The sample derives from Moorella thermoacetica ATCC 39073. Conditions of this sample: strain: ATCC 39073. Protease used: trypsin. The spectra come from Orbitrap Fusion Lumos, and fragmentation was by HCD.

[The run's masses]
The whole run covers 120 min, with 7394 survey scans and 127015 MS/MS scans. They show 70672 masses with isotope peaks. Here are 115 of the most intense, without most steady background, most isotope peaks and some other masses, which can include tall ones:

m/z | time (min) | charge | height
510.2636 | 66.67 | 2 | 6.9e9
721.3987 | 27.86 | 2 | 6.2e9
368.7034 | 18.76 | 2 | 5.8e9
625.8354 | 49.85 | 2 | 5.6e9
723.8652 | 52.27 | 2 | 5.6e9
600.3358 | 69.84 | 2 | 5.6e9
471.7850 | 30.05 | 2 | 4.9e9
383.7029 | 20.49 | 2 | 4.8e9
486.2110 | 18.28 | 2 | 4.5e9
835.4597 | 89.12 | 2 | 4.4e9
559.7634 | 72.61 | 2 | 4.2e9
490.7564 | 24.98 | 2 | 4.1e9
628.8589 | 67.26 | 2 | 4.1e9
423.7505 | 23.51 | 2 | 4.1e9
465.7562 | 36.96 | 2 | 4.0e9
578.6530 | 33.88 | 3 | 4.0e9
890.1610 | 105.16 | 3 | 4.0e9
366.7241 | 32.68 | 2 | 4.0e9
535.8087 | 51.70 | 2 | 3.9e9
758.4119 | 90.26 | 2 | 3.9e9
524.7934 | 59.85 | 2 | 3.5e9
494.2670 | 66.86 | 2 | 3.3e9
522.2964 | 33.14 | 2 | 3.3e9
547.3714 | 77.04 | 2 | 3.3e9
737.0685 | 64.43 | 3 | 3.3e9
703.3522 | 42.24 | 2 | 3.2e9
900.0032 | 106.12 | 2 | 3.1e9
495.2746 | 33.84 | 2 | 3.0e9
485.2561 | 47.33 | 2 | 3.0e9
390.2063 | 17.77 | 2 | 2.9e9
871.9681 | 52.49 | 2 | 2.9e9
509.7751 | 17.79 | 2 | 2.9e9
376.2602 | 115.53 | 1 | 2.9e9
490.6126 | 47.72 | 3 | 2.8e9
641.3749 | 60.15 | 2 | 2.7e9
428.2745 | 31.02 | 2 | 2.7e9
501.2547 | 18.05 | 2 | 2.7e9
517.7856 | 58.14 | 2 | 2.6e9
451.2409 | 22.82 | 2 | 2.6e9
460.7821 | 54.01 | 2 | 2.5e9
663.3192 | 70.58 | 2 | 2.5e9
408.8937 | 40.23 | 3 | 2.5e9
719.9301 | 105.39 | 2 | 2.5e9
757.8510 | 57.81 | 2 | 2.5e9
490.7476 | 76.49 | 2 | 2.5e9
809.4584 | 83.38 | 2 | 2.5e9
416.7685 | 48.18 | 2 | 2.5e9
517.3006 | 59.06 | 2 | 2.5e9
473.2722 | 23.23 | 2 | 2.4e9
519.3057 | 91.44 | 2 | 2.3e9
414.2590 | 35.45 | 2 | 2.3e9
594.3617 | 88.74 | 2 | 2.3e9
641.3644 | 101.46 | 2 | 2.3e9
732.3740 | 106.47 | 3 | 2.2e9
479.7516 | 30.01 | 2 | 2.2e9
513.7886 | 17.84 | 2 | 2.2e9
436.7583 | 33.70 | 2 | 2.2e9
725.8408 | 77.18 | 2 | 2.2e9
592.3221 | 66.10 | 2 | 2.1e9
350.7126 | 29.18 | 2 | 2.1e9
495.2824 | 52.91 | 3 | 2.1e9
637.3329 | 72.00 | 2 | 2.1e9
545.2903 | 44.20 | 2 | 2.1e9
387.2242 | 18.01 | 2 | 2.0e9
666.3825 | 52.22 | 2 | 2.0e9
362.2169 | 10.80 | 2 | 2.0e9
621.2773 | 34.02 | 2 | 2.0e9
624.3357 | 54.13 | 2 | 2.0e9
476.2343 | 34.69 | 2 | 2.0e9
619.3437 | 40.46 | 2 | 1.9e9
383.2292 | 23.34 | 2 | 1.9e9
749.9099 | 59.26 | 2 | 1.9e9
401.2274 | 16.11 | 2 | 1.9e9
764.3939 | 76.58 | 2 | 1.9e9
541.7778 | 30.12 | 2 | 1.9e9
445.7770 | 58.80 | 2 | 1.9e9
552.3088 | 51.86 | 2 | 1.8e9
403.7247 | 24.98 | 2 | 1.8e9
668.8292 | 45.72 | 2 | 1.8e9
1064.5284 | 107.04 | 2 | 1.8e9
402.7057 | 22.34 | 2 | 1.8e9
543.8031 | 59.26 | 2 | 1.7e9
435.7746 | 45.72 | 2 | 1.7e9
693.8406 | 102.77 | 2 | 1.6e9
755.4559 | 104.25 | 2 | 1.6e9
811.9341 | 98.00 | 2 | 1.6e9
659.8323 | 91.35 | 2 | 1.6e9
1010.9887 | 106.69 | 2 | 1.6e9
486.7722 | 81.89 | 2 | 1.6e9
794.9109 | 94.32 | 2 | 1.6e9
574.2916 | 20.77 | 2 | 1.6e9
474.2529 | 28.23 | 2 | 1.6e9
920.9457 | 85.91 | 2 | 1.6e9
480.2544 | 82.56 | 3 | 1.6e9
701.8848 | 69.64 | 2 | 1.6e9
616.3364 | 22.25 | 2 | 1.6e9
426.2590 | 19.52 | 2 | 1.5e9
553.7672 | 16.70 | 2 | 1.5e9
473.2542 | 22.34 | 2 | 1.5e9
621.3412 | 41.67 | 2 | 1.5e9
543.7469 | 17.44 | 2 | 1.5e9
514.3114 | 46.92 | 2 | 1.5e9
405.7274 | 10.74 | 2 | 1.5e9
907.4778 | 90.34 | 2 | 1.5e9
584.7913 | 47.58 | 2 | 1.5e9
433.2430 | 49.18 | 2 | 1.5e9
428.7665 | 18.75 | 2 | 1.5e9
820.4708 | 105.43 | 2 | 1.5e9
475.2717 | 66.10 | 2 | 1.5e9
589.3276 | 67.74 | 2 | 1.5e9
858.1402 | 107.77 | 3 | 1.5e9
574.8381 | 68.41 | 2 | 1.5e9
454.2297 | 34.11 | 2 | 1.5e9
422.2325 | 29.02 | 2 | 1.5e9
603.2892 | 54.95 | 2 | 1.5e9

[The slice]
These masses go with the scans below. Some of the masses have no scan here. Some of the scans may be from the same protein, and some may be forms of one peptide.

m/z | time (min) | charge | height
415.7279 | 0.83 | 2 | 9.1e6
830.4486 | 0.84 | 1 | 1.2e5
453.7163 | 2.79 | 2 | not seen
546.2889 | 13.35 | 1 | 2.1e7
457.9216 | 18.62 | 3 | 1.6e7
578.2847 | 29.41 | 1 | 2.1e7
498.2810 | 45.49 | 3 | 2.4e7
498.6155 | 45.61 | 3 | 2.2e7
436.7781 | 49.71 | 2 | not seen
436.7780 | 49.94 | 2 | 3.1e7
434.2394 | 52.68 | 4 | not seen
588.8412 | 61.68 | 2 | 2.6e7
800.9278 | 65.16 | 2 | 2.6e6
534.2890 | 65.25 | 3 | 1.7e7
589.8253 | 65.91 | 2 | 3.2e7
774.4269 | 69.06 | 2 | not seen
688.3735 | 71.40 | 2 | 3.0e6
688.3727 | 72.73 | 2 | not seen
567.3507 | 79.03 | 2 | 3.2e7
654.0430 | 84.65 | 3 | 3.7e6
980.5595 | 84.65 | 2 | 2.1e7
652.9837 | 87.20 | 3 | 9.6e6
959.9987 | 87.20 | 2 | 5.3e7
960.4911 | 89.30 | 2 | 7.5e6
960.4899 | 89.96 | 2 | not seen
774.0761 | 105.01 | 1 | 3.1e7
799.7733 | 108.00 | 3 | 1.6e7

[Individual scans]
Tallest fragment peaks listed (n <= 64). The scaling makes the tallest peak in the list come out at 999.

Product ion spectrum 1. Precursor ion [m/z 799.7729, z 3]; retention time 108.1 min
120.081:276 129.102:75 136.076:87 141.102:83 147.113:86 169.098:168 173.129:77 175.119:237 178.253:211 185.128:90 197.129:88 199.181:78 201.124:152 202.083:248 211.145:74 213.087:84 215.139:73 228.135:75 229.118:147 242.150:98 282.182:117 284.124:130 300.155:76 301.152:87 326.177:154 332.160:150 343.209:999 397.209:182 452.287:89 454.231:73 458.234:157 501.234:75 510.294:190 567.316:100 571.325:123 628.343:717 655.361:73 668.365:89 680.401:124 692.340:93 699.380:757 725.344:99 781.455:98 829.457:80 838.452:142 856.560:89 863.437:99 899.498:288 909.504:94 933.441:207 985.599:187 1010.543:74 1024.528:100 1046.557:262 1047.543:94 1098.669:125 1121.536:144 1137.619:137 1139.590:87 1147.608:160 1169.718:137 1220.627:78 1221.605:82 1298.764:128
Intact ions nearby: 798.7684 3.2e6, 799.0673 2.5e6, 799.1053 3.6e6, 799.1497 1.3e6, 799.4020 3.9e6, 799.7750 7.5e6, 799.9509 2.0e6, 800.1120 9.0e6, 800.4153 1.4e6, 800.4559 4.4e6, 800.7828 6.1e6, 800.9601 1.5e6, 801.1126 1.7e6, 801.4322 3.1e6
Proposed peptides:
1. IDPALGLTVADALTFTVAGLDPAR (prob. 0.99)
Fragment assignments: 120.081 immonium F, 141.102 int. PA-28, 169.098 int. PA, 175.119 y1, 185.128 int. AL, 197.129 int. LT-18, 201.124 a2, 213.087 int. DP, 215.139 int. LT, 228.135 int. VAG, 229.118 b2, 242.150 int. ALG, 282.182 int. PAL, 284.124 int. DPA, 300.155 int. DAL, 326.177 b3, 343.209 y3, 397.209 b4, 452.287 int. PALGL, 458.234 y4, 510.294 b5, 567.316 b6, 571.325 y5, 628.343 y6, 680.401 b7, 699.380 y7, 781.455 b8, 899.498 y9, 1046.557 y10, 1137.619 b12, 1147.608 y11
Probably co-isolated: SNVEAIEVLLEAIAK, 2+, precursor 799.95. Ions: 147.113 y1, 202.083 b2, 301.152 b3, 501.234 b5, 985.599 y9, 1169.718 y11, 1298.764 y12

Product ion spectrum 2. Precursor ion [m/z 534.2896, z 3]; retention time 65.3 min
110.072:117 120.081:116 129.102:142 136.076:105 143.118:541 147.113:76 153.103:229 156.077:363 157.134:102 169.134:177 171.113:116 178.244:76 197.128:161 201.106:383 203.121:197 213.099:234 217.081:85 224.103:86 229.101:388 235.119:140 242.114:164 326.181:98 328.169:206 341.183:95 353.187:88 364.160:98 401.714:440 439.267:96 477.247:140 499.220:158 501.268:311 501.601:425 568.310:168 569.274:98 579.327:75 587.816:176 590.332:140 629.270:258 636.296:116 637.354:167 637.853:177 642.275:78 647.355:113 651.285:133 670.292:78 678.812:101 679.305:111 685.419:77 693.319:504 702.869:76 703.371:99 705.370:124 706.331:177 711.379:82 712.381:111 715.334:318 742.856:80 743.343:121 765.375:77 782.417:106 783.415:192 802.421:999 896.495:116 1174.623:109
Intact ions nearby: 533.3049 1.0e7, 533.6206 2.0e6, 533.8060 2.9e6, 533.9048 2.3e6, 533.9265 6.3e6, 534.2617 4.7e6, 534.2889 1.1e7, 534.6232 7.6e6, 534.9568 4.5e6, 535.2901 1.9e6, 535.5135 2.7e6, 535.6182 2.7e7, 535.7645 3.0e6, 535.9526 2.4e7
Proposed peptides:
1. VPMVGTTIPHEIIGH (prob. 0.99)
Fragment assignments: 110.072 immonium H, 156.077 y1, 169.134 a2, 197.128 b2, 213.099 y2, 326.181 y3, 328.169 b3, 353.187 y6^2, 364.160 int. PHE, 401.714 y7^2, 439.267 y4, 477.247 int. IPHE, 501.268 y14^3, 501.601 y14^3 13C, 568.310 y5, 587.816 y11^2, 590.332 int. PHEII, 637.354 y12^2, 637.853 y12^2 13C, 647.355 int. PHEIIG, 702.869 y13^2, 703.371 y13^2 13C, 705.370 y6, 802.421 y7, 896.495 b9, 1174.623 y11

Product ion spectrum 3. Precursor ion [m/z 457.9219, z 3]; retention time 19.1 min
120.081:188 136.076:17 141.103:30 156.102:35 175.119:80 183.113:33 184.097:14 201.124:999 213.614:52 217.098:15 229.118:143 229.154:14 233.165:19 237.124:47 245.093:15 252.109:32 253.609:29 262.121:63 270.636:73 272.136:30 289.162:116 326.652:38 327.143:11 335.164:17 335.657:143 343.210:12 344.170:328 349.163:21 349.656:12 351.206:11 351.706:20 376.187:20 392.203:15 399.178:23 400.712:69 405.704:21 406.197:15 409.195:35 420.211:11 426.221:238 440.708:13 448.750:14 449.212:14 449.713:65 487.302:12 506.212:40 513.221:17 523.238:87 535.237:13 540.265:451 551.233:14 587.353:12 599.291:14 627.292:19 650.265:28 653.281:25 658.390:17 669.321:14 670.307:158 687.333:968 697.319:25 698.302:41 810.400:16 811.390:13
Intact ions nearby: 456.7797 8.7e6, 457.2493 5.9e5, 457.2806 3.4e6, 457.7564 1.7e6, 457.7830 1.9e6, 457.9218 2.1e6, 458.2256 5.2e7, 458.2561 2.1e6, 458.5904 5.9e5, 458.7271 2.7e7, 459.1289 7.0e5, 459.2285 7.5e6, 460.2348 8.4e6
Proposed peptides:
1. TAHHPAVAALEVR (prob. 0.90)
Fragment assignments: 175.119 y1, 587.353 y5, 658.390 y6
Probably co-isolated: DIFNHNR, 2+, precursor 458.23. Ions: 229.118 b2, 289.162 y2, 376.187 b3, 426.221 y3, 540.265 y4, 627.292 b5, 687.333 y5

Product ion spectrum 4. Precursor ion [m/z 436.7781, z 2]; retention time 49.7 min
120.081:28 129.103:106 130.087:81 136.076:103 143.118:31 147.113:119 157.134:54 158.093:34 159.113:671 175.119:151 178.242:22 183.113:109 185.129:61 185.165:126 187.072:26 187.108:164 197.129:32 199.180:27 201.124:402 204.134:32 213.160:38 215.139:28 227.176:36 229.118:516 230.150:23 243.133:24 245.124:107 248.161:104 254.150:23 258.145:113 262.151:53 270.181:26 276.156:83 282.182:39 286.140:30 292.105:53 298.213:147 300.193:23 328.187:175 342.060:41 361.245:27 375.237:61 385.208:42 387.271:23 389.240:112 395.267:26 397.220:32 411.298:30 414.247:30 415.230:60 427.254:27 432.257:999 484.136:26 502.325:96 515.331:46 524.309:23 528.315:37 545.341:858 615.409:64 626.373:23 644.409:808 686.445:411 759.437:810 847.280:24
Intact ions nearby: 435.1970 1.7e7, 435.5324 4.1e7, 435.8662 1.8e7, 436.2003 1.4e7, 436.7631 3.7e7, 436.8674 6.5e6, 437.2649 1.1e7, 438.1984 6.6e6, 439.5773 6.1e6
Proposed peptides:
1. SVALLLEK (prob. 0.99)
Fragment assignments: 129.103 y1-18, 130.087 y1-17, 147.113 y1, 159.113 a2, 187.108 b2, 230.150 a3, 258.145 b3, 276.156 y2, 298.213 int. ALL, 389.240 y3, 411.298 int. ALLL, 502.325 y4, 615.409 y5, 686.445 y6
Probably co-isolated: IDVIGISR, 2+, precursor 436.76. Ions: 175.119 y1, 229.118 b2, 262.151 y2, 328.187 b3, 375.237 y3, 432.257 y4, 545.341 y5, 644.409 y6, 759.437 y7

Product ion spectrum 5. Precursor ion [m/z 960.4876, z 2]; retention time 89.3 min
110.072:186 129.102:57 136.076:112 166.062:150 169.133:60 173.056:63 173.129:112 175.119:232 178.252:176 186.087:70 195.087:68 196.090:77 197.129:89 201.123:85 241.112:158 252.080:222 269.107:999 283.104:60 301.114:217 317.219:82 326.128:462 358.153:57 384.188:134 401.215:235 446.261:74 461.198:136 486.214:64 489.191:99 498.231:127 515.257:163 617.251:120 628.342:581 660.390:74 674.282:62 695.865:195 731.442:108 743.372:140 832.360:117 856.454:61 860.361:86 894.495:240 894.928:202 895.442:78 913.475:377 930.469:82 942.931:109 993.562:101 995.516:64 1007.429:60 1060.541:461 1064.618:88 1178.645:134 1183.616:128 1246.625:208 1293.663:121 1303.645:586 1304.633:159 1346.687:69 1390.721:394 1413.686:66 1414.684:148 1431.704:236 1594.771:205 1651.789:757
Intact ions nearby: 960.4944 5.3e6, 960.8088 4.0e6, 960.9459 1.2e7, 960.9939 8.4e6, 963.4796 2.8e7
Proposed peptides:
1. SLGSANPN[+0.9840]NAVYATIEGLK (prob. 0.95)
Fragment assignments: 129.102 y1-18, 136.076 immonium Y, 173.129 a2, 201.123 b2, 317.219 y3, 446.261 y4, 660.390 y6, 695.865 y13^2, 894.495 y8, 993.562 y9, 1178.645 y11, 1293.663 y12, 1390.721 y13

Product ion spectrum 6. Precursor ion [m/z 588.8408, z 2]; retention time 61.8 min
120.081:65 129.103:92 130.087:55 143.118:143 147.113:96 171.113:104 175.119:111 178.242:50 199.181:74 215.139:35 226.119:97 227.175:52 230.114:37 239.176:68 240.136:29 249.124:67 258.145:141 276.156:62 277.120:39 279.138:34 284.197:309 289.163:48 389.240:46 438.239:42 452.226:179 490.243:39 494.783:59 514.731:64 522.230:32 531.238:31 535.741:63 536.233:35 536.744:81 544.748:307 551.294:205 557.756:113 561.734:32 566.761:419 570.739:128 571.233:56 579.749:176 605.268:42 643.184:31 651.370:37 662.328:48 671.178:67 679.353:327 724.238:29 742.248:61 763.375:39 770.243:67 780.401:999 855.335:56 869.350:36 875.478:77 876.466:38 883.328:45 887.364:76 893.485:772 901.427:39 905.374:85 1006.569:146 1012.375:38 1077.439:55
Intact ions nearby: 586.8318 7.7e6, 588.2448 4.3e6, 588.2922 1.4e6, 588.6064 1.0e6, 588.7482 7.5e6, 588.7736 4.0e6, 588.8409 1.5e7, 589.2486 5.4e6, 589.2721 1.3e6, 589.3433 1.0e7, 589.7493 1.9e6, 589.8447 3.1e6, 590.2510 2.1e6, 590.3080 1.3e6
Proposed peptides:
1. GLILTQVYNR (prob. 0.99)
Fragment assignments: 143.118 a2, 171.113 b2, 175.119 y1, 199.181 int. LI-28, 215.139 int. LT, 227.175 int. LI, 230.114 int. TQ, 284.197 b3, 289.163 y2, 438.239 y7-18^2, 452.226 y3, 494.783 y8-18^2, 551.294 y4, 662.328 y5-17, 679.353 y5, 763.375 y6-17, 780.401 y6, 875.478 y7-18, 876.466 y7-17, 893.485 y7, 1006.569 y8

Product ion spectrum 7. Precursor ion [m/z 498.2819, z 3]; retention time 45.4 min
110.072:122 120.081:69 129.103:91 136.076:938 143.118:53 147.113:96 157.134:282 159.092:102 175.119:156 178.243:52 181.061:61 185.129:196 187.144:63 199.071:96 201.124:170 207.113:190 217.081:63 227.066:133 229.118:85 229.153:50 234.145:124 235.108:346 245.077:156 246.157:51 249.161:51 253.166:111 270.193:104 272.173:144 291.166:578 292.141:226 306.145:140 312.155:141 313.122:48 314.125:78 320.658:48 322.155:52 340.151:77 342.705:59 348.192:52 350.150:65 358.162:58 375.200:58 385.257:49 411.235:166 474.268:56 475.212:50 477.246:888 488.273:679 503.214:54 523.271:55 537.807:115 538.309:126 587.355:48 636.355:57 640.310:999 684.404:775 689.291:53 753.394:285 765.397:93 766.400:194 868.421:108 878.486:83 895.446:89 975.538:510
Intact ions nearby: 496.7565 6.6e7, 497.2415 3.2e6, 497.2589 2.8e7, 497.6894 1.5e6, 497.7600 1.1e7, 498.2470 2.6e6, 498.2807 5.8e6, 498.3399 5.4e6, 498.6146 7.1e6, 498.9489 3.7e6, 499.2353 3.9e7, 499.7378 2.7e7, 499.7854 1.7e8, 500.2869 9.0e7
Proposed peptides:
1. LAYAVPGHPLVAER (prob. 0.99)
Fragment assignments: 110.072 immonium H, 136.076 immonium Y, 157.134 a2, 175.119 y1, 185.129 b2, 292.141 int. PGH, 306.145 int. AYA, 342.705 y6^2, 348.192 b3, 375.200 y3, 411.235 y7^2, 474.268 y4, 488.273 y9^2, 537.807 y10^2, 538.309 y10^2 13C, 587.355 y5, 684.404 y6, 878.486 y8, 975.538 y9
Probably co-isolated: EDIYWGSK, 2+, precursor 499.24. Ions: 147.113 y1, 234.145 y2, 245.077 b2, 291.166 y3, 358.162 b3, 477.246 y4, 640.310 y5, 753.394 y6, 868.421 y7

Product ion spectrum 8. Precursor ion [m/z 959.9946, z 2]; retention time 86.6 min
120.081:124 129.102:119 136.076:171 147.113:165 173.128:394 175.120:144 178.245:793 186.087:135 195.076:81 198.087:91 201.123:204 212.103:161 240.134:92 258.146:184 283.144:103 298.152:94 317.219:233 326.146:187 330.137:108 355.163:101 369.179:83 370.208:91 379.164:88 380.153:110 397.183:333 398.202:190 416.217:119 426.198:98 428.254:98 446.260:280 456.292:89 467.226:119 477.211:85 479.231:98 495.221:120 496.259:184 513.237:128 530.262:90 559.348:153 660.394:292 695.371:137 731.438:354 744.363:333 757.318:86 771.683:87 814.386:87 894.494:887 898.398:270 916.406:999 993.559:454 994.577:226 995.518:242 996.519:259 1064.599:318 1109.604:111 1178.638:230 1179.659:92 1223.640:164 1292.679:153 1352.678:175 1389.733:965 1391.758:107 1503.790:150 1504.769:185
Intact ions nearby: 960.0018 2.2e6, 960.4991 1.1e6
Relative to scan 5, this peptide measures about 0.99 Da lighter. Shared peaks include scan 5's b2, y3, y4, y6, y8, y9 and y11. Moved by the same mass, divided by the ion's charge: scan 5's y12 to 1292.679, y13 to 1389.733, y13^2 to 695.371.
Proposed peptides:
1. SLGSANPNNAVYATIEGLK (prob. 0.99)
Fragment assignments: 129.102 y1-18, 136.076 immonium Y, 147.113 y1, 173.128 a2, 186.087 int. AN, 201.123 b2, 212.103 int. NP, 240.134 b3-18, 258.146 b3, 317.219 y3, 326.146 int. NPN, 397.183 int. ANPN, 398.202 b5-18, 416.217 b5, 428.254 y4-18, 446.260 y4, 513.237 b6-17, 530.262 b6, 559.348 y5, 660.394 y6, 695.371 y13^2, 731.438 y7, 894.494 y8, 993.559 y9, 1064.599 y10, 1178.638 y11, 1292.679 y12, 1389.733 y13, 1503.790 y14

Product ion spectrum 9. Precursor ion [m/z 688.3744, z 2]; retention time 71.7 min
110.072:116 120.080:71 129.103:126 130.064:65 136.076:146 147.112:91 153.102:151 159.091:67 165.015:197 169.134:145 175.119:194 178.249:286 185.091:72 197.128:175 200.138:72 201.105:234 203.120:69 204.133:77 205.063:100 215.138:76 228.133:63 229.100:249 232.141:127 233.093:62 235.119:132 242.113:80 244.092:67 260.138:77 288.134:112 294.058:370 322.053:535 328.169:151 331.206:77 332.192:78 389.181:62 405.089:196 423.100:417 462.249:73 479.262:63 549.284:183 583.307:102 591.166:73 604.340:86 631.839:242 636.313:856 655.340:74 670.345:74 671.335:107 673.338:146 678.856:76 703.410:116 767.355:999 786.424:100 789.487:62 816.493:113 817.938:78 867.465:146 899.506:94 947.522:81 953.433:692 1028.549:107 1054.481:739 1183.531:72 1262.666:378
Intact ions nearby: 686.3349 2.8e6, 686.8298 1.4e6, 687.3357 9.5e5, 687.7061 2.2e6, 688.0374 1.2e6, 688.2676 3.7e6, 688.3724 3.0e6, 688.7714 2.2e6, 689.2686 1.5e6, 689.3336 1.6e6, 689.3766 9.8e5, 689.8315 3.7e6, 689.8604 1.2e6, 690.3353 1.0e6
Proposed peptides:
1. IPHEIIGHFGAGK (prob. 0.99)
Fragment assignments: 110.072 immonium H, 120.080 immonium F, 129.103 y1-18, 147.112 y1, 204.133 y2, 332.192 y4, 479.262 y5, 583.307 y11^2, 631.839 y12^2, 673.338 y7, 703.410 b6, 786.424 y8, 899.506 y9, 1028.549 y10, 1262.666 y12

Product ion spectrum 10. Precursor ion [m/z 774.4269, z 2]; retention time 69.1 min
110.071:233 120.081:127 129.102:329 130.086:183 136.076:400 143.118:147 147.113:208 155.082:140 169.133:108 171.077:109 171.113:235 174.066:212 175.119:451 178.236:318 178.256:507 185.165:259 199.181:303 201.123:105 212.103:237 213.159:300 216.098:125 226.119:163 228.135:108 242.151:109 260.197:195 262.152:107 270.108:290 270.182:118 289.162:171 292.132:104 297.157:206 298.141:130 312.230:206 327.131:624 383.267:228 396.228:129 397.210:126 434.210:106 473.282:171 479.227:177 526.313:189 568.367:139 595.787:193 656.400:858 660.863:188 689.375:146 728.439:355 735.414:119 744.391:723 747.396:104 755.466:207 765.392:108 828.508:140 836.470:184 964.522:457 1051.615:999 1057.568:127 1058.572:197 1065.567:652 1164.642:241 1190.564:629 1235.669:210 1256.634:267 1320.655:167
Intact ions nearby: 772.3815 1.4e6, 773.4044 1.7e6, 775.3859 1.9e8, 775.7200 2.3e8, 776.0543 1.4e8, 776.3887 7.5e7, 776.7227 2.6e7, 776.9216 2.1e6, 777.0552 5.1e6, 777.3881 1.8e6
Proposed peptides:
1. GLGPGDPAQVPEAVLK (prob. 0.90)
Fragment assignments: 129.102 y1-18, 130.086 y1-17, 143.118 a2, 147.113 y1, 171.113 b2, 212.103 int. GPG, 228.135 b3, 260.197 y2, 270.108 int. PGD, 297.157 int. PAQ, 298.141 int. PEA, 327.131 int. GPGD, 396.228 int. PAQV, 397.210 int. VPEA, 479.227 b6-18, 526.313 y10^2, 656.400 y6, 660.863 y13^2, 689.375 y14^2, 755.466 y7, 1051.615 y10

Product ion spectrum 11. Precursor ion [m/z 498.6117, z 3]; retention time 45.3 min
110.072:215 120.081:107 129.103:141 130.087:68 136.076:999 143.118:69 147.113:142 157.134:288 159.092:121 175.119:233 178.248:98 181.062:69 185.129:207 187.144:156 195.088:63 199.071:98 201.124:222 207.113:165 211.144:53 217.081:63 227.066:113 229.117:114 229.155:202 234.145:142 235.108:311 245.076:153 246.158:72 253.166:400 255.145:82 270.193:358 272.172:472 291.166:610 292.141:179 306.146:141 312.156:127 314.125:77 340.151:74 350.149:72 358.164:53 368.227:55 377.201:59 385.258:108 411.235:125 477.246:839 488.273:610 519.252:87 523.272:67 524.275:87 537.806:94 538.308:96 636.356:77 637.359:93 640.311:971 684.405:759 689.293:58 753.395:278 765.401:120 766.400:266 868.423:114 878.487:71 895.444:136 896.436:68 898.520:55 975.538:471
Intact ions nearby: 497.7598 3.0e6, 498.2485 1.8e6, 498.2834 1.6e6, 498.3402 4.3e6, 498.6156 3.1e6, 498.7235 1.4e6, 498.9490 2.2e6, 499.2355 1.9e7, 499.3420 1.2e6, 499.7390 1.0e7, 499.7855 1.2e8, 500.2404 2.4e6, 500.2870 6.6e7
Proposed peptides:
1. LAYAVPGHPLVAER as its M+1 isotope (prob. 0.90)
Fragment assignments: 110.072 immonium H, 136.076 immonium Y, 157.134 a2, 175.119 y1, 185.129 b2, 292.141 int. PGH, 306.146 int. AYA, 411.235 y7^2, 488.273 y9^2, 537.806 y10^2, 538.308 y10^2 13C, 684.405 y6, 878.487 y8, 975.538 y9

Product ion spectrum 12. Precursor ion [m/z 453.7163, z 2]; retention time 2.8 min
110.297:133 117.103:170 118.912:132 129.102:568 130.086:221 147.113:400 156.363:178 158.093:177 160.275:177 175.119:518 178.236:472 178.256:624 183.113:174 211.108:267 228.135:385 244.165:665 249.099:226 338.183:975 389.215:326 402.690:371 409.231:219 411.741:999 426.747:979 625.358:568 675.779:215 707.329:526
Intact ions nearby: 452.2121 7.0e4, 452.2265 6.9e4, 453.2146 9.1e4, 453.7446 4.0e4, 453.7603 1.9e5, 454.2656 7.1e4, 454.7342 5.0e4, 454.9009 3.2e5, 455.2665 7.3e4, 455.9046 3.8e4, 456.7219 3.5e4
Proposed peptides: no confident match

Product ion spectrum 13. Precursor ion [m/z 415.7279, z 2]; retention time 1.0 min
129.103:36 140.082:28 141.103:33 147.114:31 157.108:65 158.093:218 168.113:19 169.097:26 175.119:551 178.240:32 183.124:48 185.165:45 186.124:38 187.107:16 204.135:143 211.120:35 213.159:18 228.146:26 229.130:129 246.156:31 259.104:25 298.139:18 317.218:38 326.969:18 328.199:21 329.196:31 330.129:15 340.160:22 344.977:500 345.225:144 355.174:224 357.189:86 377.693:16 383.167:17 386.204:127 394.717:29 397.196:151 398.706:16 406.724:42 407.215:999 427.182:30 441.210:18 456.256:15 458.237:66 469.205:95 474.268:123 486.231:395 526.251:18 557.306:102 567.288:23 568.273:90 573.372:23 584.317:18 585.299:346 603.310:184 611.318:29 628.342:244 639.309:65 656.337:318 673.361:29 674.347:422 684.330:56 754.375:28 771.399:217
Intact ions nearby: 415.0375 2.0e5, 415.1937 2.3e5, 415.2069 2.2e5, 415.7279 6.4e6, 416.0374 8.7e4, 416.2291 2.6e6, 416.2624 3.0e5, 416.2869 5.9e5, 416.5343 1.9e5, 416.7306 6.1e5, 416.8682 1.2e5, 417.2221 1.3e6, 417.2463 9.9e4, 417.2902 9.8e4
Proposed peptides:
1. RAEEVAR (prob. 0.99)
Fragment assignments: 157.108 y1-18, 158.093 y1-17, 175.119 y1, 211.120 b2-17, 228.146 b2, 229.130 y2-17, 246.156 y2, 328.199 y3-17, 329.196 a3, 330.129 int. AEE, 340.160 b3-17, 345.225 y3, 357.189 b3, 406.724 precursor-18^2, 407.215 precursor-17^2, 456.256 y4-18, 458.237 a4, 469.205 b4-17, 474.268 y4, 486.231 b4, 557.306 a5, 567.288 b5-18, 568.273 b5-17, 585.299 b5, 603.310 y5, 628.342 a6, 639.309 b6-17, 656.337 b6, 674.347 y6

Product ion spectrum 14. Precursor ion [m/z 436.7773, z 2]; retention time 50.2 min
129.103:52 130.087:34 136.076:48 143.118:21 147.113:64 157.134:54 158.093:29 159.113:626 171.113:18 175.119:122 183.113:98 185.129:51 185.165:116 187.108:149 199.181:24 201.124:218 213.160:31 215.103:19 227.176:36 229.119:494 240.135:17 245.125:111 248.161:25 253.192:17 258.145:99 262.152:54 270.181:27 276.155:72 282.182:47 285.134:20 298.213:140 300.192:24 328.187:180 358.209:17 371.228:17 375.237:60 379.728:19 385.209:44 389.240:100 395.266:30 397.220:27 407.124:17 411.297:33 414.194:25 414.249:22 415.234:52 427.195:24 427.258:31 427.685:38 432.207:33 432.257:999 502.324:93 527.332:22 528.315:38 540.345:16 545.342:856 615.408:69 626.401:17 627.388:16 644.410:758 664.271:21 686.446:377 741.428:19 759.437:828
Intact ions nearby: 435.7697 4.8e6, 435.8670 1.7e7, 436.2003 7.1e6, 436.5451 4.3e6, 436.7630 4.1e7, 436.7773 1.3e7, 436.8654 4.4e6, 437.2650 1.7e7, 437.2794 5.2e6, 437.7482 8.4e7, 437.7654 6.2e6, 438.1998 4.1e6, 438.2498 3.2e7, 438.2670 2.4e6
Same precursor as scan 4 and at about the same time. Shared peaks include that scan's b2, b3, y1, y2, y3, y4, y5 and y6.
Proposed peptides:
1. SVALLLEK (prob. 0.99)
Fragment assignments: 129.103 y1-18, 130.087 y1-17, 147.113 y1, 159.113 a2, 187.108 b2, 240.135 b3-18, 258.145 b3, 276.155 y2, 298.213 int. ALL, 371.228 b4, 389.240 y3, 411.297 int. ALLL, 502.324 y4, 615.408 y5, 686.446 y6
Probably co-isolated: IDVIGISR, 2+, precursor 436.76. Ions: 175.119 y1, 229.119 b2, 262.152 y2, 328.187 b3, 375.237 y3, 432.257 y4, 545.342 y5, 644.410 y6, 759.437 y7

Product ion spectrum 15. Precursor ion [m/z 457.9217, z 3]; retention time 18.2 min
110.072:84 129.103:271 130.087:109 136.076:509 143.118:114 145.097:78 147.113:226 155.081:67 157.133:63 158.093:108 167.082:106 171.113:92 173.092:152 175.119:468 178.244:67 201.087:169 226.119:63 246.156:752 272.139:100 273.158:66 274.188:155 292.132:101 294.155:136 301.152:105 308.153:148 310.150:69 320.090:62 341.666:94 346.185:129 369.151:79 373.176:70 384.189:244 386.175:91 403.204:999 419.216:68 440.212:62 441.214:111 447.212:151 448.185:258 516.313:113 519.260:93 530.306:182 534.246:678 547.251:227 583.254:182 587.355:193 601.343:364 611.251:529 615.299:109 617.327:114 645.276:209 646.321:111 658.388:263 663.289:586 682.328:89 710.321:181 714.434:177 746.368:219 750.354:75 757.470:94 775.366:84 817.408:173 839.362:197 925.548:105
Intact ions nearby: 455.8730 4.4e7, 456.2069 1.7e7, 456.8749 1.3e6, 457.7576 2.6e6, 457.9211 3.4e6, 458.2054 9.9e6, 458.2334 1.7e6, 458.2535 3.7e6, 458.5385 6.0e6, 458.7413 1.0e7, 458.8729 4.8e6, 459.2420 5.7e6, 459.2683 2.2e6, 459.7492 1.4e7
The same precursor as scan 3. Recurring here: that scan's y1, y5 and y6.
Proposed peptides:
1. TAHHPAVAALEVR (prob. 0.99)
Fragment assignments: 110.072 immonium H, 145.097 a2, 155.081 b2-18, 158.093 y1-17, 173.092 b2, 175.119 y1, 274.188 y2, 308.153 b6^2, 310.150 b3, 419.216 a4, 447.212 b4, 516.313 y4, 587.355 y5, 615.299 b6, 658.388 y6, 925.548 y9
Probably co-isolated: KGDM[+15.9949]YVEMGGNR, 3+, precursor 458.21. Ions: 301.152 b3, 346.185 y3, 403.204 y4, 448.185 b4, 534.246 y5, 611.251 b5, 663.289 y6, 710.321 b6, 839.362 b7

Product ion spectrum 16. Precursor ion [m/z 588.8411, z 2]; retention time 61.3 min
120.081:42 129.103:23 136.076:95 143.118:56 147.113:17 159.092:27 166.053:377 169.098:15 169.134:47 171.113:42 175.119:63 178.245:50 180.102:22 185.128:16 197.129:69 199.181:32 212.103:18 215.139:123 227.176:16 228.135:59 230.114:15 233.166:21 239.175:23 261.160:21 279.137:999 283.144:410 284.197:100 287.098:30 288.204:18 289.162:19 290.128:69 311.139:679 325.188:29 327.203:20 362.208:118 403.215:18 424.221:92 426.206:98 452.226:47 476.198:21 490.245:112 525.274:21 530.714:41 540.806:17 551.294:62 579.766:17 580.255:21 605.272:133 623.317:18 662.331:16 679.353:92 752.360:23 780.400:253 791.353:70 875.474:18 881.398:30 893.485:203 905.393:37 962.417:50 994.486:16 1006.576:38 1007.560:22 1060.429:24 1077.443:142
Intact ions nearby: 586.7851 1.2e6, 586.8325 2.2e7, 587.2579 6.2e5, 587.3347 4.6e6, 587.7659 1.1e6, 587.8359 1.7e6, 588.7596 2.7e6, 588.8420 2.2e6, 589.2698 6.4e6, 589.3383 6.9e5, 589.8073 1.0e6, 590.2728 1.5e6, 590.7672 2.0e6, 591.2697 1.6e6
The same precursor as scan 6. Shared peaks include scan 6's y1, y2, y3, y4, y5, y6, y7 and y8.
Proposed peptides:
1. GLILTQVYNR (prob. 0.99)
Fragment assignments: 136.076 immonium Y, 143.118 a2, 171.113 b2, 175.119 y1, 284.197 b3, 289.162 y2, 452.226 y3, 551.294 y4, 662.331 y5-17, 679.353 y5, 780.400 y6, 875.474 y7-18, 893.485 y7, 1006.576 y8
Probably co-isolated: LALEEGYDLR, 2+, precursor 589.81. Ions: 185.128 b2, 288.204 y2, 623.317 y5, 752.360 y6, 881.398 y7, 994.486 y8

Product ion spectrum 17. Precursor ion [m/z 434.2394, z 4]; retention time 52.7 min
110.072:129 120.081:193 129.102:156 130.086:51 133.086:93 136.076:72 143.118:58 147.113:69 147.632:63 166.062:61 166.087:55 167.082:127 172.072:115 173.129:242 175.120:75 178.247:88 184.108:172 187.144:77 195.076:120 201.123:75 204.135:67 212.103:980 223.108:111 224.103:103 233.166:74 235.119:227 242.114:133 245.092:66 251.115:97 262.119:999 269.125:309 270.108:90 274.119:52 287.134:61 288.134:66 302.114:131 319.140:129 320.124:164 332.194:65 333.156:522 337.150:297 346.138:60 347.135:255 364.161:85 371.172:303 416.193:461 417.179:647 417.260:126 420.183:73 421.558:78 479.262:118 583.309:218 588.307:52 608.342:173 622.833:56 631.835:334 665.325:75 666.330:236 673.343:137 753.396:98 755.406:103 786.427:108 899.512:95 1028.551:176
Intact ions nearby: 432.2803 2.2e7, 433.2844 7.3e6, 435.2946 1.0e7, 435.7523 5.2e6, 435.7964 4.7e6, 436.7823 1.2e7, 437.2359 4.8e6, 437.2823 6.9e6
Relative to scan 9, this peptide measures about 358.19 Da heavier. Shared peaks include that scan's y4, y5, y7, y8, y9, y10, y11^2 and y12^2.
Proposed peptides:
1. VGTTIPHEIIGHFGAGK (prob. 0.99)
Fragment assignments: 110.072 immonium H, 120.081 immonium F, 129.102 a2, 130.086 y1-17, 147.113 y1, 204.135 y2, 332.194 y4, 421.558 y12^3, 479.262 y5, 583.309 y11^2, 622.833 y12-18^2, 631.835 y12^2, 673.343 y7, 786.427 y8, 899.512 y9, 1028.551 y10

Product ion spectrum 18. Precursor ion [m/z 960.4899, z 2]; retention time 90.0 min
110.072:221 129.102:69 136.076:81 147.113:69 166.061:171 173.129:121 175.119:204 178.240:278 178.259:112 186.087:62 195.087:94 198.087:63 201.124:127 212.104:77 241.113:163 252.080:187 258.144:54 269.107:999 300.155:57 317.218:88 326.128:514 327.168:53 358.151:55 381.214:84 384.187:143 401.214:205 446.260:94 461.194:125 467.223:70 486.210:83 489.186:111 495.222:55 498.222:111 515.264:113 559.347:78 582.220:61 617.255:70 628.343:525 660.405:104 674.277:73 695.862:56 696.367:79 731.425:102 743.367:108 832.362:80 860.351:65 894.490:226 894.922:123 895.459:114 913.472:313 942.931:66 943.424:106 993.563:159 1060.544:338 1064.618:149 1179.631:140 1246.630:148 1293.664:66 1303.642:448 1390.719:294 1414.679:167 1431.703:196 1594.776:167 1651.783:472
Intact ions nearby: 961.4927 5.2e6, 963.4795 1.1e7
Same precursor as scan 5. A modification may sit on another residue here, which would move the fragments between the two sites. Recurring here: scan 5's y3, y4, y6, y8, y9, y12, y13 and y13^2.
Proposed peptides:
1. SLGSANPNN[+0.9840]AVYATIEGLK (prob. 0.90)
2. SLGSANPN[+0.9840]NAVYATIEGLK (prob. 0.05)
The peaks do not settle the modification site.
Fragment assignments for the first candidate: 129.102 y1-18, 136.076 immonium Y, 147.113 y1, 173.129 a2, 201.124 b2, 258.144 b3, 300.155 int. IEG, 317.218 y3, 327.168 b4-18, 446.260 y4, 559.347 y5, 660.405 y6, 695.862 y13^2, 696.367 y13^2 13C, 731.425 y7, 894.490 y8, 993.563 y9, 1064.618 y10, 1179.631 y11, 1293.664 y12, 1390.719 y13

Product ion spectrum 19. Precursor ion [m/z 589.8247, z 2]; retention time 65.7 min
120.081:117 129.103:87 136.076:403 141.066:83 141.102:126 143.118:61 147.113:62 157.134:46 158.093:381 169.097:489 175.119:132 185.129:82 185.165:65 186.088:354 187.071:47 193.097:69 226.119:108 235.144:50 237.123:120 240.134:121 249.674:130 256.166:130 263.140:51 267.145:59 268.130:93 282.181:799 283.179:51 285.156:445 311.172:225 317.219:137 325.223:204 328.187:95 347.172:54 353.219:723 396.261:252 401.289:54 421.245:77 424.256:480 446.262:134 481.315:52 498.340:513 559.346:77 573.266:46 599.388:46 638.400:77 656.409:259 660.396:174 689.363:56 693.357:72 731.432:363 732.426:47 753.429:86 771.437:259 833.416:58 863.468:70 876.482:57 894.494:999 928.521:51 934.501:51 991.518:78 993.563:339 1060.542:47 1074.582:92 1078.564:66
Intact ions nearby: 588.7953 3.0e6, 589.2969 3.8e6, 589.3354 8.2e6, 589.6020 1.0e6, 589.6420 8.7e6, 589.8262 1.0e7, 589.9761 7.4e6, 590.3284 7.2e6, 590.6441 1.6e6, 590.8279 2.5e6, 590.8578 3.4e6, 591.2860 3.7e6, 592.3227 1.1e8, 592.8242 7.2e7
Compared with scan 8, the neutral mass is about 740.34 Da lighter. Recurring here: that scan's y1, y3, y4, y5, y6, y7, y8 and y9.
Proposed peptides:
1. NAVYATIEGLK (prob. 0.99)
Fragment assignments: 129.103 y1-18, 136.076 immonium Y, 147.113 y1, 158.093 a2, 186.088 b2, 267.145 b3-18, 268.130 b3-17, 285.156 b3, 317.219 y3, 446.262 y4, 559.346 y5, 660.396 y6, 731.432 y7, 876.482 y8-18, 894.494 y8, 993.563 y9

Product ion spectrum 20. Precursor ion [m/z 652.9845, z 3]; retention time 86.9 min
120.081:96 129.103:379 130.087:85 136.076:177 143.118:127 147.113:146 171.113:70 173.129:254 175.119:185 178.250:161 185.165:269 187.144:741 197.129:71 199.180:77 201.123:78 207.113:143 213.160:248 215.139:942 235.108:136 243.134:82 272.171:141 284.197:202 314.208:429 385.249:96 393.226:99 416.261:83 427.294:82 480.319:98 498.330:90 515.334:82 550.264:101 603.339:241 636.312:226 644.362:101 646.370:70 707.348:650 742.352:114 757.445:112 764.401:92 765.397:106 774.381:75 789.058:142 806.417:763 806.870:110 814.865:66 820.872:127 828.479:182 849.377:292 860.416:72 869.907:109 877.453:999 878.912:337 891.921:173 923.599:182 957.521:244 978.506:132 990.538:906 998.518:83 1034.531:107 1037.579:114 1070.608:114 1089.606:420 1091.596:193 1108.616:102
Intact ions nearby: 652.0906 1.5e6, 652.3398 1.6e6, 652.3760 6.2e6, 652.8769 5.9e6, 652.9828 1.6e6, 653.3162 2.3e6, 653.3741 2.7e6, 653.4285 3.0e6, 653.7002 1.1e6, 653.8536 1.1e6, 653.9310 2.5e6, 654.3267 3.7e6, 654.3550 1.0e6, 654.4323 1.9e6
Proposed peptides: unidentified

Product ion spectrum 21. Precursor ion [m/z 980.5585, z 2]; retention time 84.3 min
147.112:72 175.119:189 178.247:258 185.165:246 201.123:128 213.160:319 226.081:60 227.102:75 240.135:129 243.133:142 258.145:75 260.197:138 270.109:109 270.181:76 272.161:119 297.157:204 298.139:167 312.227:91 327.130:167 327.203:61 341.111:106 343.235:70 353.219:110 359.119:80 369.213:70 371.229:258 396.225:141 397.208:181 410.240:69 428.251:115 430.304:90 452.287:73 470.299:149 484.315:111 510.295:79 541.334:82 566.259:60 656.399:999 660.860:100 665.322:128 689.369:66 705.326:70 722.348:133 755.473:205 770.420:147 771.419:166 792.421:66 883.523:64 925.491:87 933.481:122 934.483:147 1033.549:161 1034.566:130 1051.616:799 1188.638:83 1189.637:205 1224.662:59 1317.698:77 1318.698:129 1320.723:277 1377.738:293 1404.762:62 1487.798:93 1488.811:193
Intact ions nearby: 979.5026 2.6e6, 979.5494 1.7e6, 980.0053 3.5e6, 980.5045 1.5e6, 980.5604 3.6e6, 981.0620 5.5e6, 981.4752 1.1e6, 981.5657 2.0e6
Compared with scan 10, the neutral mass is about 412.26 Da heavier. Recurring here: that scan's y1, y2, y6, y7, y10, y13^2 and y14^2.
Proposed peptides:
1. VIVTGLGPGDPAQVPEAVLK (prob. 0.99)
Fragment assignments: 147.112 y1, 185.165 a2, 201.123 int. VT, 213.160 b2, 227.102 int. PE, 240.135 int. VTG-18, 258.145 int. VTG, 260.197 y2, 270.109 int. PGD, 272.161 int. TGL, 297.157 int. PAQ, 298.139 int. PEA, 312.227 b3, 327.130 int. GPGD, 371.229 int. IVTG, 396.225 int. PAQV, 397.208 int. VPEA, 430.304 y4, 452.287 b5-18, 470.299 b5, 510.295 int. PEAVL, 541.334 y5-18, 566.259 int. PGDPAQ, 656.399 y6, 660.860 y13^2, 689.369 y14^2, 755.473 y7, 883.523 y8, 1051.616 y10, 1188.638 b13-17, 1320.723 y13, 1377.738 y14

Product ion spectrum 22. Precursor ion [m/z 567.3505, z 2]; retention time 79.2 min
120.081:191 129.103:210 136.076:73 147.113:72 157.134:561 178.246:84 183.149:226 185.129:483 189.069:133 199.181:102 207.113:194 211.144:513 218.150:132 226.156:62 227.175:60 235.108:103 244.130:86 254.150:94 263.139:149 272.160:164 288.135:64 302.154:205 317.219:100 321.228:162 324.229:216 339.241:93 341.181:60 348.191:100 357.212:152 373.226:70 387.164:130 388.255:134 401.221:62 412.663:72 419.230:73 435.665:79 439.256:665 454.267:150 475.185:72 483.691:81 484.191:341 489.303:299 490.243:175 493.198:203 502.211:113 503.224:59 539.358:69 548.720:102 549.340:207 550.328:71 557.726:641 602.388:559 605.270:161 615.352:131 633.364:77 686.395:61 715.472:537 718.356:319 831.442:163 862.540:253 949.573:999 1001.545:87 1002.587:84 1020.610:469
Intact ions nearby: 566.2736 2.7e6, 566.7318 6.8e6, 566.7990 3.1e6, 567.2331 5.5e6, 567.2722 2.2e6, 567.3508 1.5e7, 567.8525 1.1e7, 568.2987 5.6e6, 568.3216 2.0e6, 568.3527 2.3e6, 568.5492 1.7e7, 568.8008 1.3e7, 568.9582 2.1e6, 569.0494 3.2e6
Proposed peptides:
1. IASFLLTAVAK (prob. 0.99)
Fragment assignments: 120.081 immonium F, 129.103 y1-18, 147.113 y1, 157.134 a2, 185.129 b2, 199.181 int. LL-28, 207.113 int. SF-28, 218.150 y2, 227.175 int. LL, 235.108 int. SF, 254.150 b3-18, 272.160 b3, 317.219 y3, 348.191 int. SFL, 388.255 y4, 401.221 b4-18, 419.230 b4, 489.303 y5, 602.388 y6, 715.472 y7, 862.540 y8, 949.573 y9, 1020.610 y10
Probably co-isolated: MGLILDMSPR, 2+, precursor 566.80. Ions: 189.069 b2, 302.154 b3, 490.243 y4, 605.270 y5, 718.356 y6, 831.442 y7, 1001.545 y9

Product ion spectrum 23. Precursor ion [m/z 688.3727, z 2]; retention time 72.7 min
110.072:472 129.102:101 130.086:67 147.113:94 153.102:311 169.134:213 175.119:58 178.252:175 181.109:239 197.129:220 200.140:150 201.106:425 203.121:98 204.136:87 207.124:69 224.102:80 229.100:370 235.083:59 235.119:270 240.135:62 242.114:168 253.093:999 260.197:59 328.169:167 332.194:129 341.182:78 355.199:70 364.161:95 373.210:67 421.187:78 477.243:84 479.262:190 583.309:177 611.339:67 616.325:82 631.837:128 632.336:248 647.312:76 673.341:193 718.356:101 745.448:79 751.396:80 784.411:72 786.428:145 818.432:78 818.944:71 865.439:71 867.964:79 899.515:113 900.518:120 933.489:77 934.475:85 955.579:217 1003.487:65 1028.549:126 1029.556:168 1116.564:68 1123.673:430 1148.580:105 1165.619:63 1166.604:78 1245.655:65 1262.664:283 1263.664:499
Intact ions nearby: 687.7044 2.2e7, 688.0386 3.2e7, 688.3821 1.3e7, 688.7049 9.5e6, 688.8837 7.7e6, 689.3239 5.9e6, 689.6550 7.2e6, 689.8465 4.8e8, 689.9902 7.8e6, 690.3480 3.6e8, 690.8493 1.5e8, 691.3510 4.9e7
Same precursor as scan 9. The peaks in common include that scan's y5, y7, y8, y9, y10, y11^2, y12 and y12^2.
Proposed peptides:
1. IPHEIIGHFGAGK (prob. 0.90)
Fragment assignments: 110.072 immonium H, 129.102 y1-18, 130.086 y1-17, 147.113 y1, 204.136 y2, 332.194 y4, 364.161 int. PHE, 477.243 b4, 479.262 y5, 583.309 y11^2, 616.325 y6, 631.837 y12^2, 673.341 y7, 786.428 y8, 899.515 y9, 900.518 y9 13C, 1028.549 y10, 1148.580 y11-17, 1165.619 y11, 1245.655 y12-17, 1262.664 y12

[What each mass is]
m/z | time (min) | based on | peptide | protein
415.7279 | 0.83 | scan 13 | RAEEVAR | rpsE
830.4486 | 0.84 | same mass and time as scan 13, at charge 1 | RAEEVAR | rpsE
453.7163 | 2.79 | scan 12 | unassigned | -
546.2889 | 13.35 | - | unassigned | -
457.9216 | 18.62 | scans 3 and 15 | TAHHPAVAALEVR | MazG family protein (Q2RMB6)
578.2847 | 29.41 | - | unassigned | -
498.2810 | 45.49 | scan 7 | LAYAVPGHPLVAER | MazG family protein (Q2RMB6)
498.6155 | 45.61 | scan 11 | LAYAVPGHPLVAER as its M+1 isotope | MazG family protein (Q2RMB6)
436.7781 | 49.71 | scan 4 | SVALLLEK | MazG family protein (Q2RMB6)
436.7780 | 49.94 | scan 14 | SVALLLEK | MazG family protein (Q2RMB6)
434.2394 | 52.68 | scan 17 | VGTTIPHEIIGHFGAGK | rpsE
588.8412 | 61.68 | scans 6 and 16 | GLILTQVYNR | MazG family protein (Q2RMB6)
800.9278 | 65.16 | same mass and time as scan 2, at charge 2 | VPMVGTTIPHEIIGH | rpsE
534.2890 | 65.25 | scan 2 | VPMVGTTIPHEIIGH | rpsE
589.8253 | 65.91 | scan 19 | NAVYATIEGLK | rpsE
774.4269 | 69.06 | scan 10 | GLGPGDPAQVPEAVLK | MazG family protein (Q2RMB6)
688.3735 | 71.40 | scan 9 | IPHEIIGHFGAGK | rpsE
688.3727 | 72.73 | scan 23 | IPHEIIGHFGAGK | rpsE
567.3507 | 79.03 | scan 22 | IASFLLTAVAK | MazG family protein (Q2RMB6)
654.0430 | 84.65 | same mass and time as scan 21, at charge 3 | VIVTGLGPGDPAQVPEAVLK | MazG family protein (Q2RMB6)
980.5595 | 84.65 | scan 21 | VIVTGLGPGDPAQVPEAVLK | MazG family protein (Q2RMB6)
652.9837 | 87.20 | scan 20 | unassigned | -
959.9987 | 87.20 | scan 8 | SLGSANPNNAVYATIEGLK | rpsE
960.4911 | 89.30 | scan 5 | SLGSANPN[+0.9840]NAVYATIEGLK | rpsE
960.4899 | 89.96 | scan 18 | SLGSANPNN[+0.9840]AVYATIEGLK (site uncertain) | rpsE
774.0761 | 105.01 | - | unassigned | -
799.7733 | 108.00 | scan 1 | IDPALGLTVADALTFTVAGLDPAR | MazG family protein (Q2RMB6)

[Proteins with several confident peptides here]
- Scans 1, 3, 4, 6, 7, 10, 11, 14, 15, 16, 21 and 22: 8 peptides of MazG family protein (Moth_0084, Q2RMB6). These scans cover residues 5-24, 36-48, 72-82, 87-108 and 134-167 of its 490 residues.
- Scans 2, 5, 8, 9, 13, 17, 18, 19 and 23: 6 peptides of Small ribosomal subunit protein uS5 (rpsE, Q2RFR4). These scans cover residues 74-93, 127-145 and 149-155 of its 166 residues.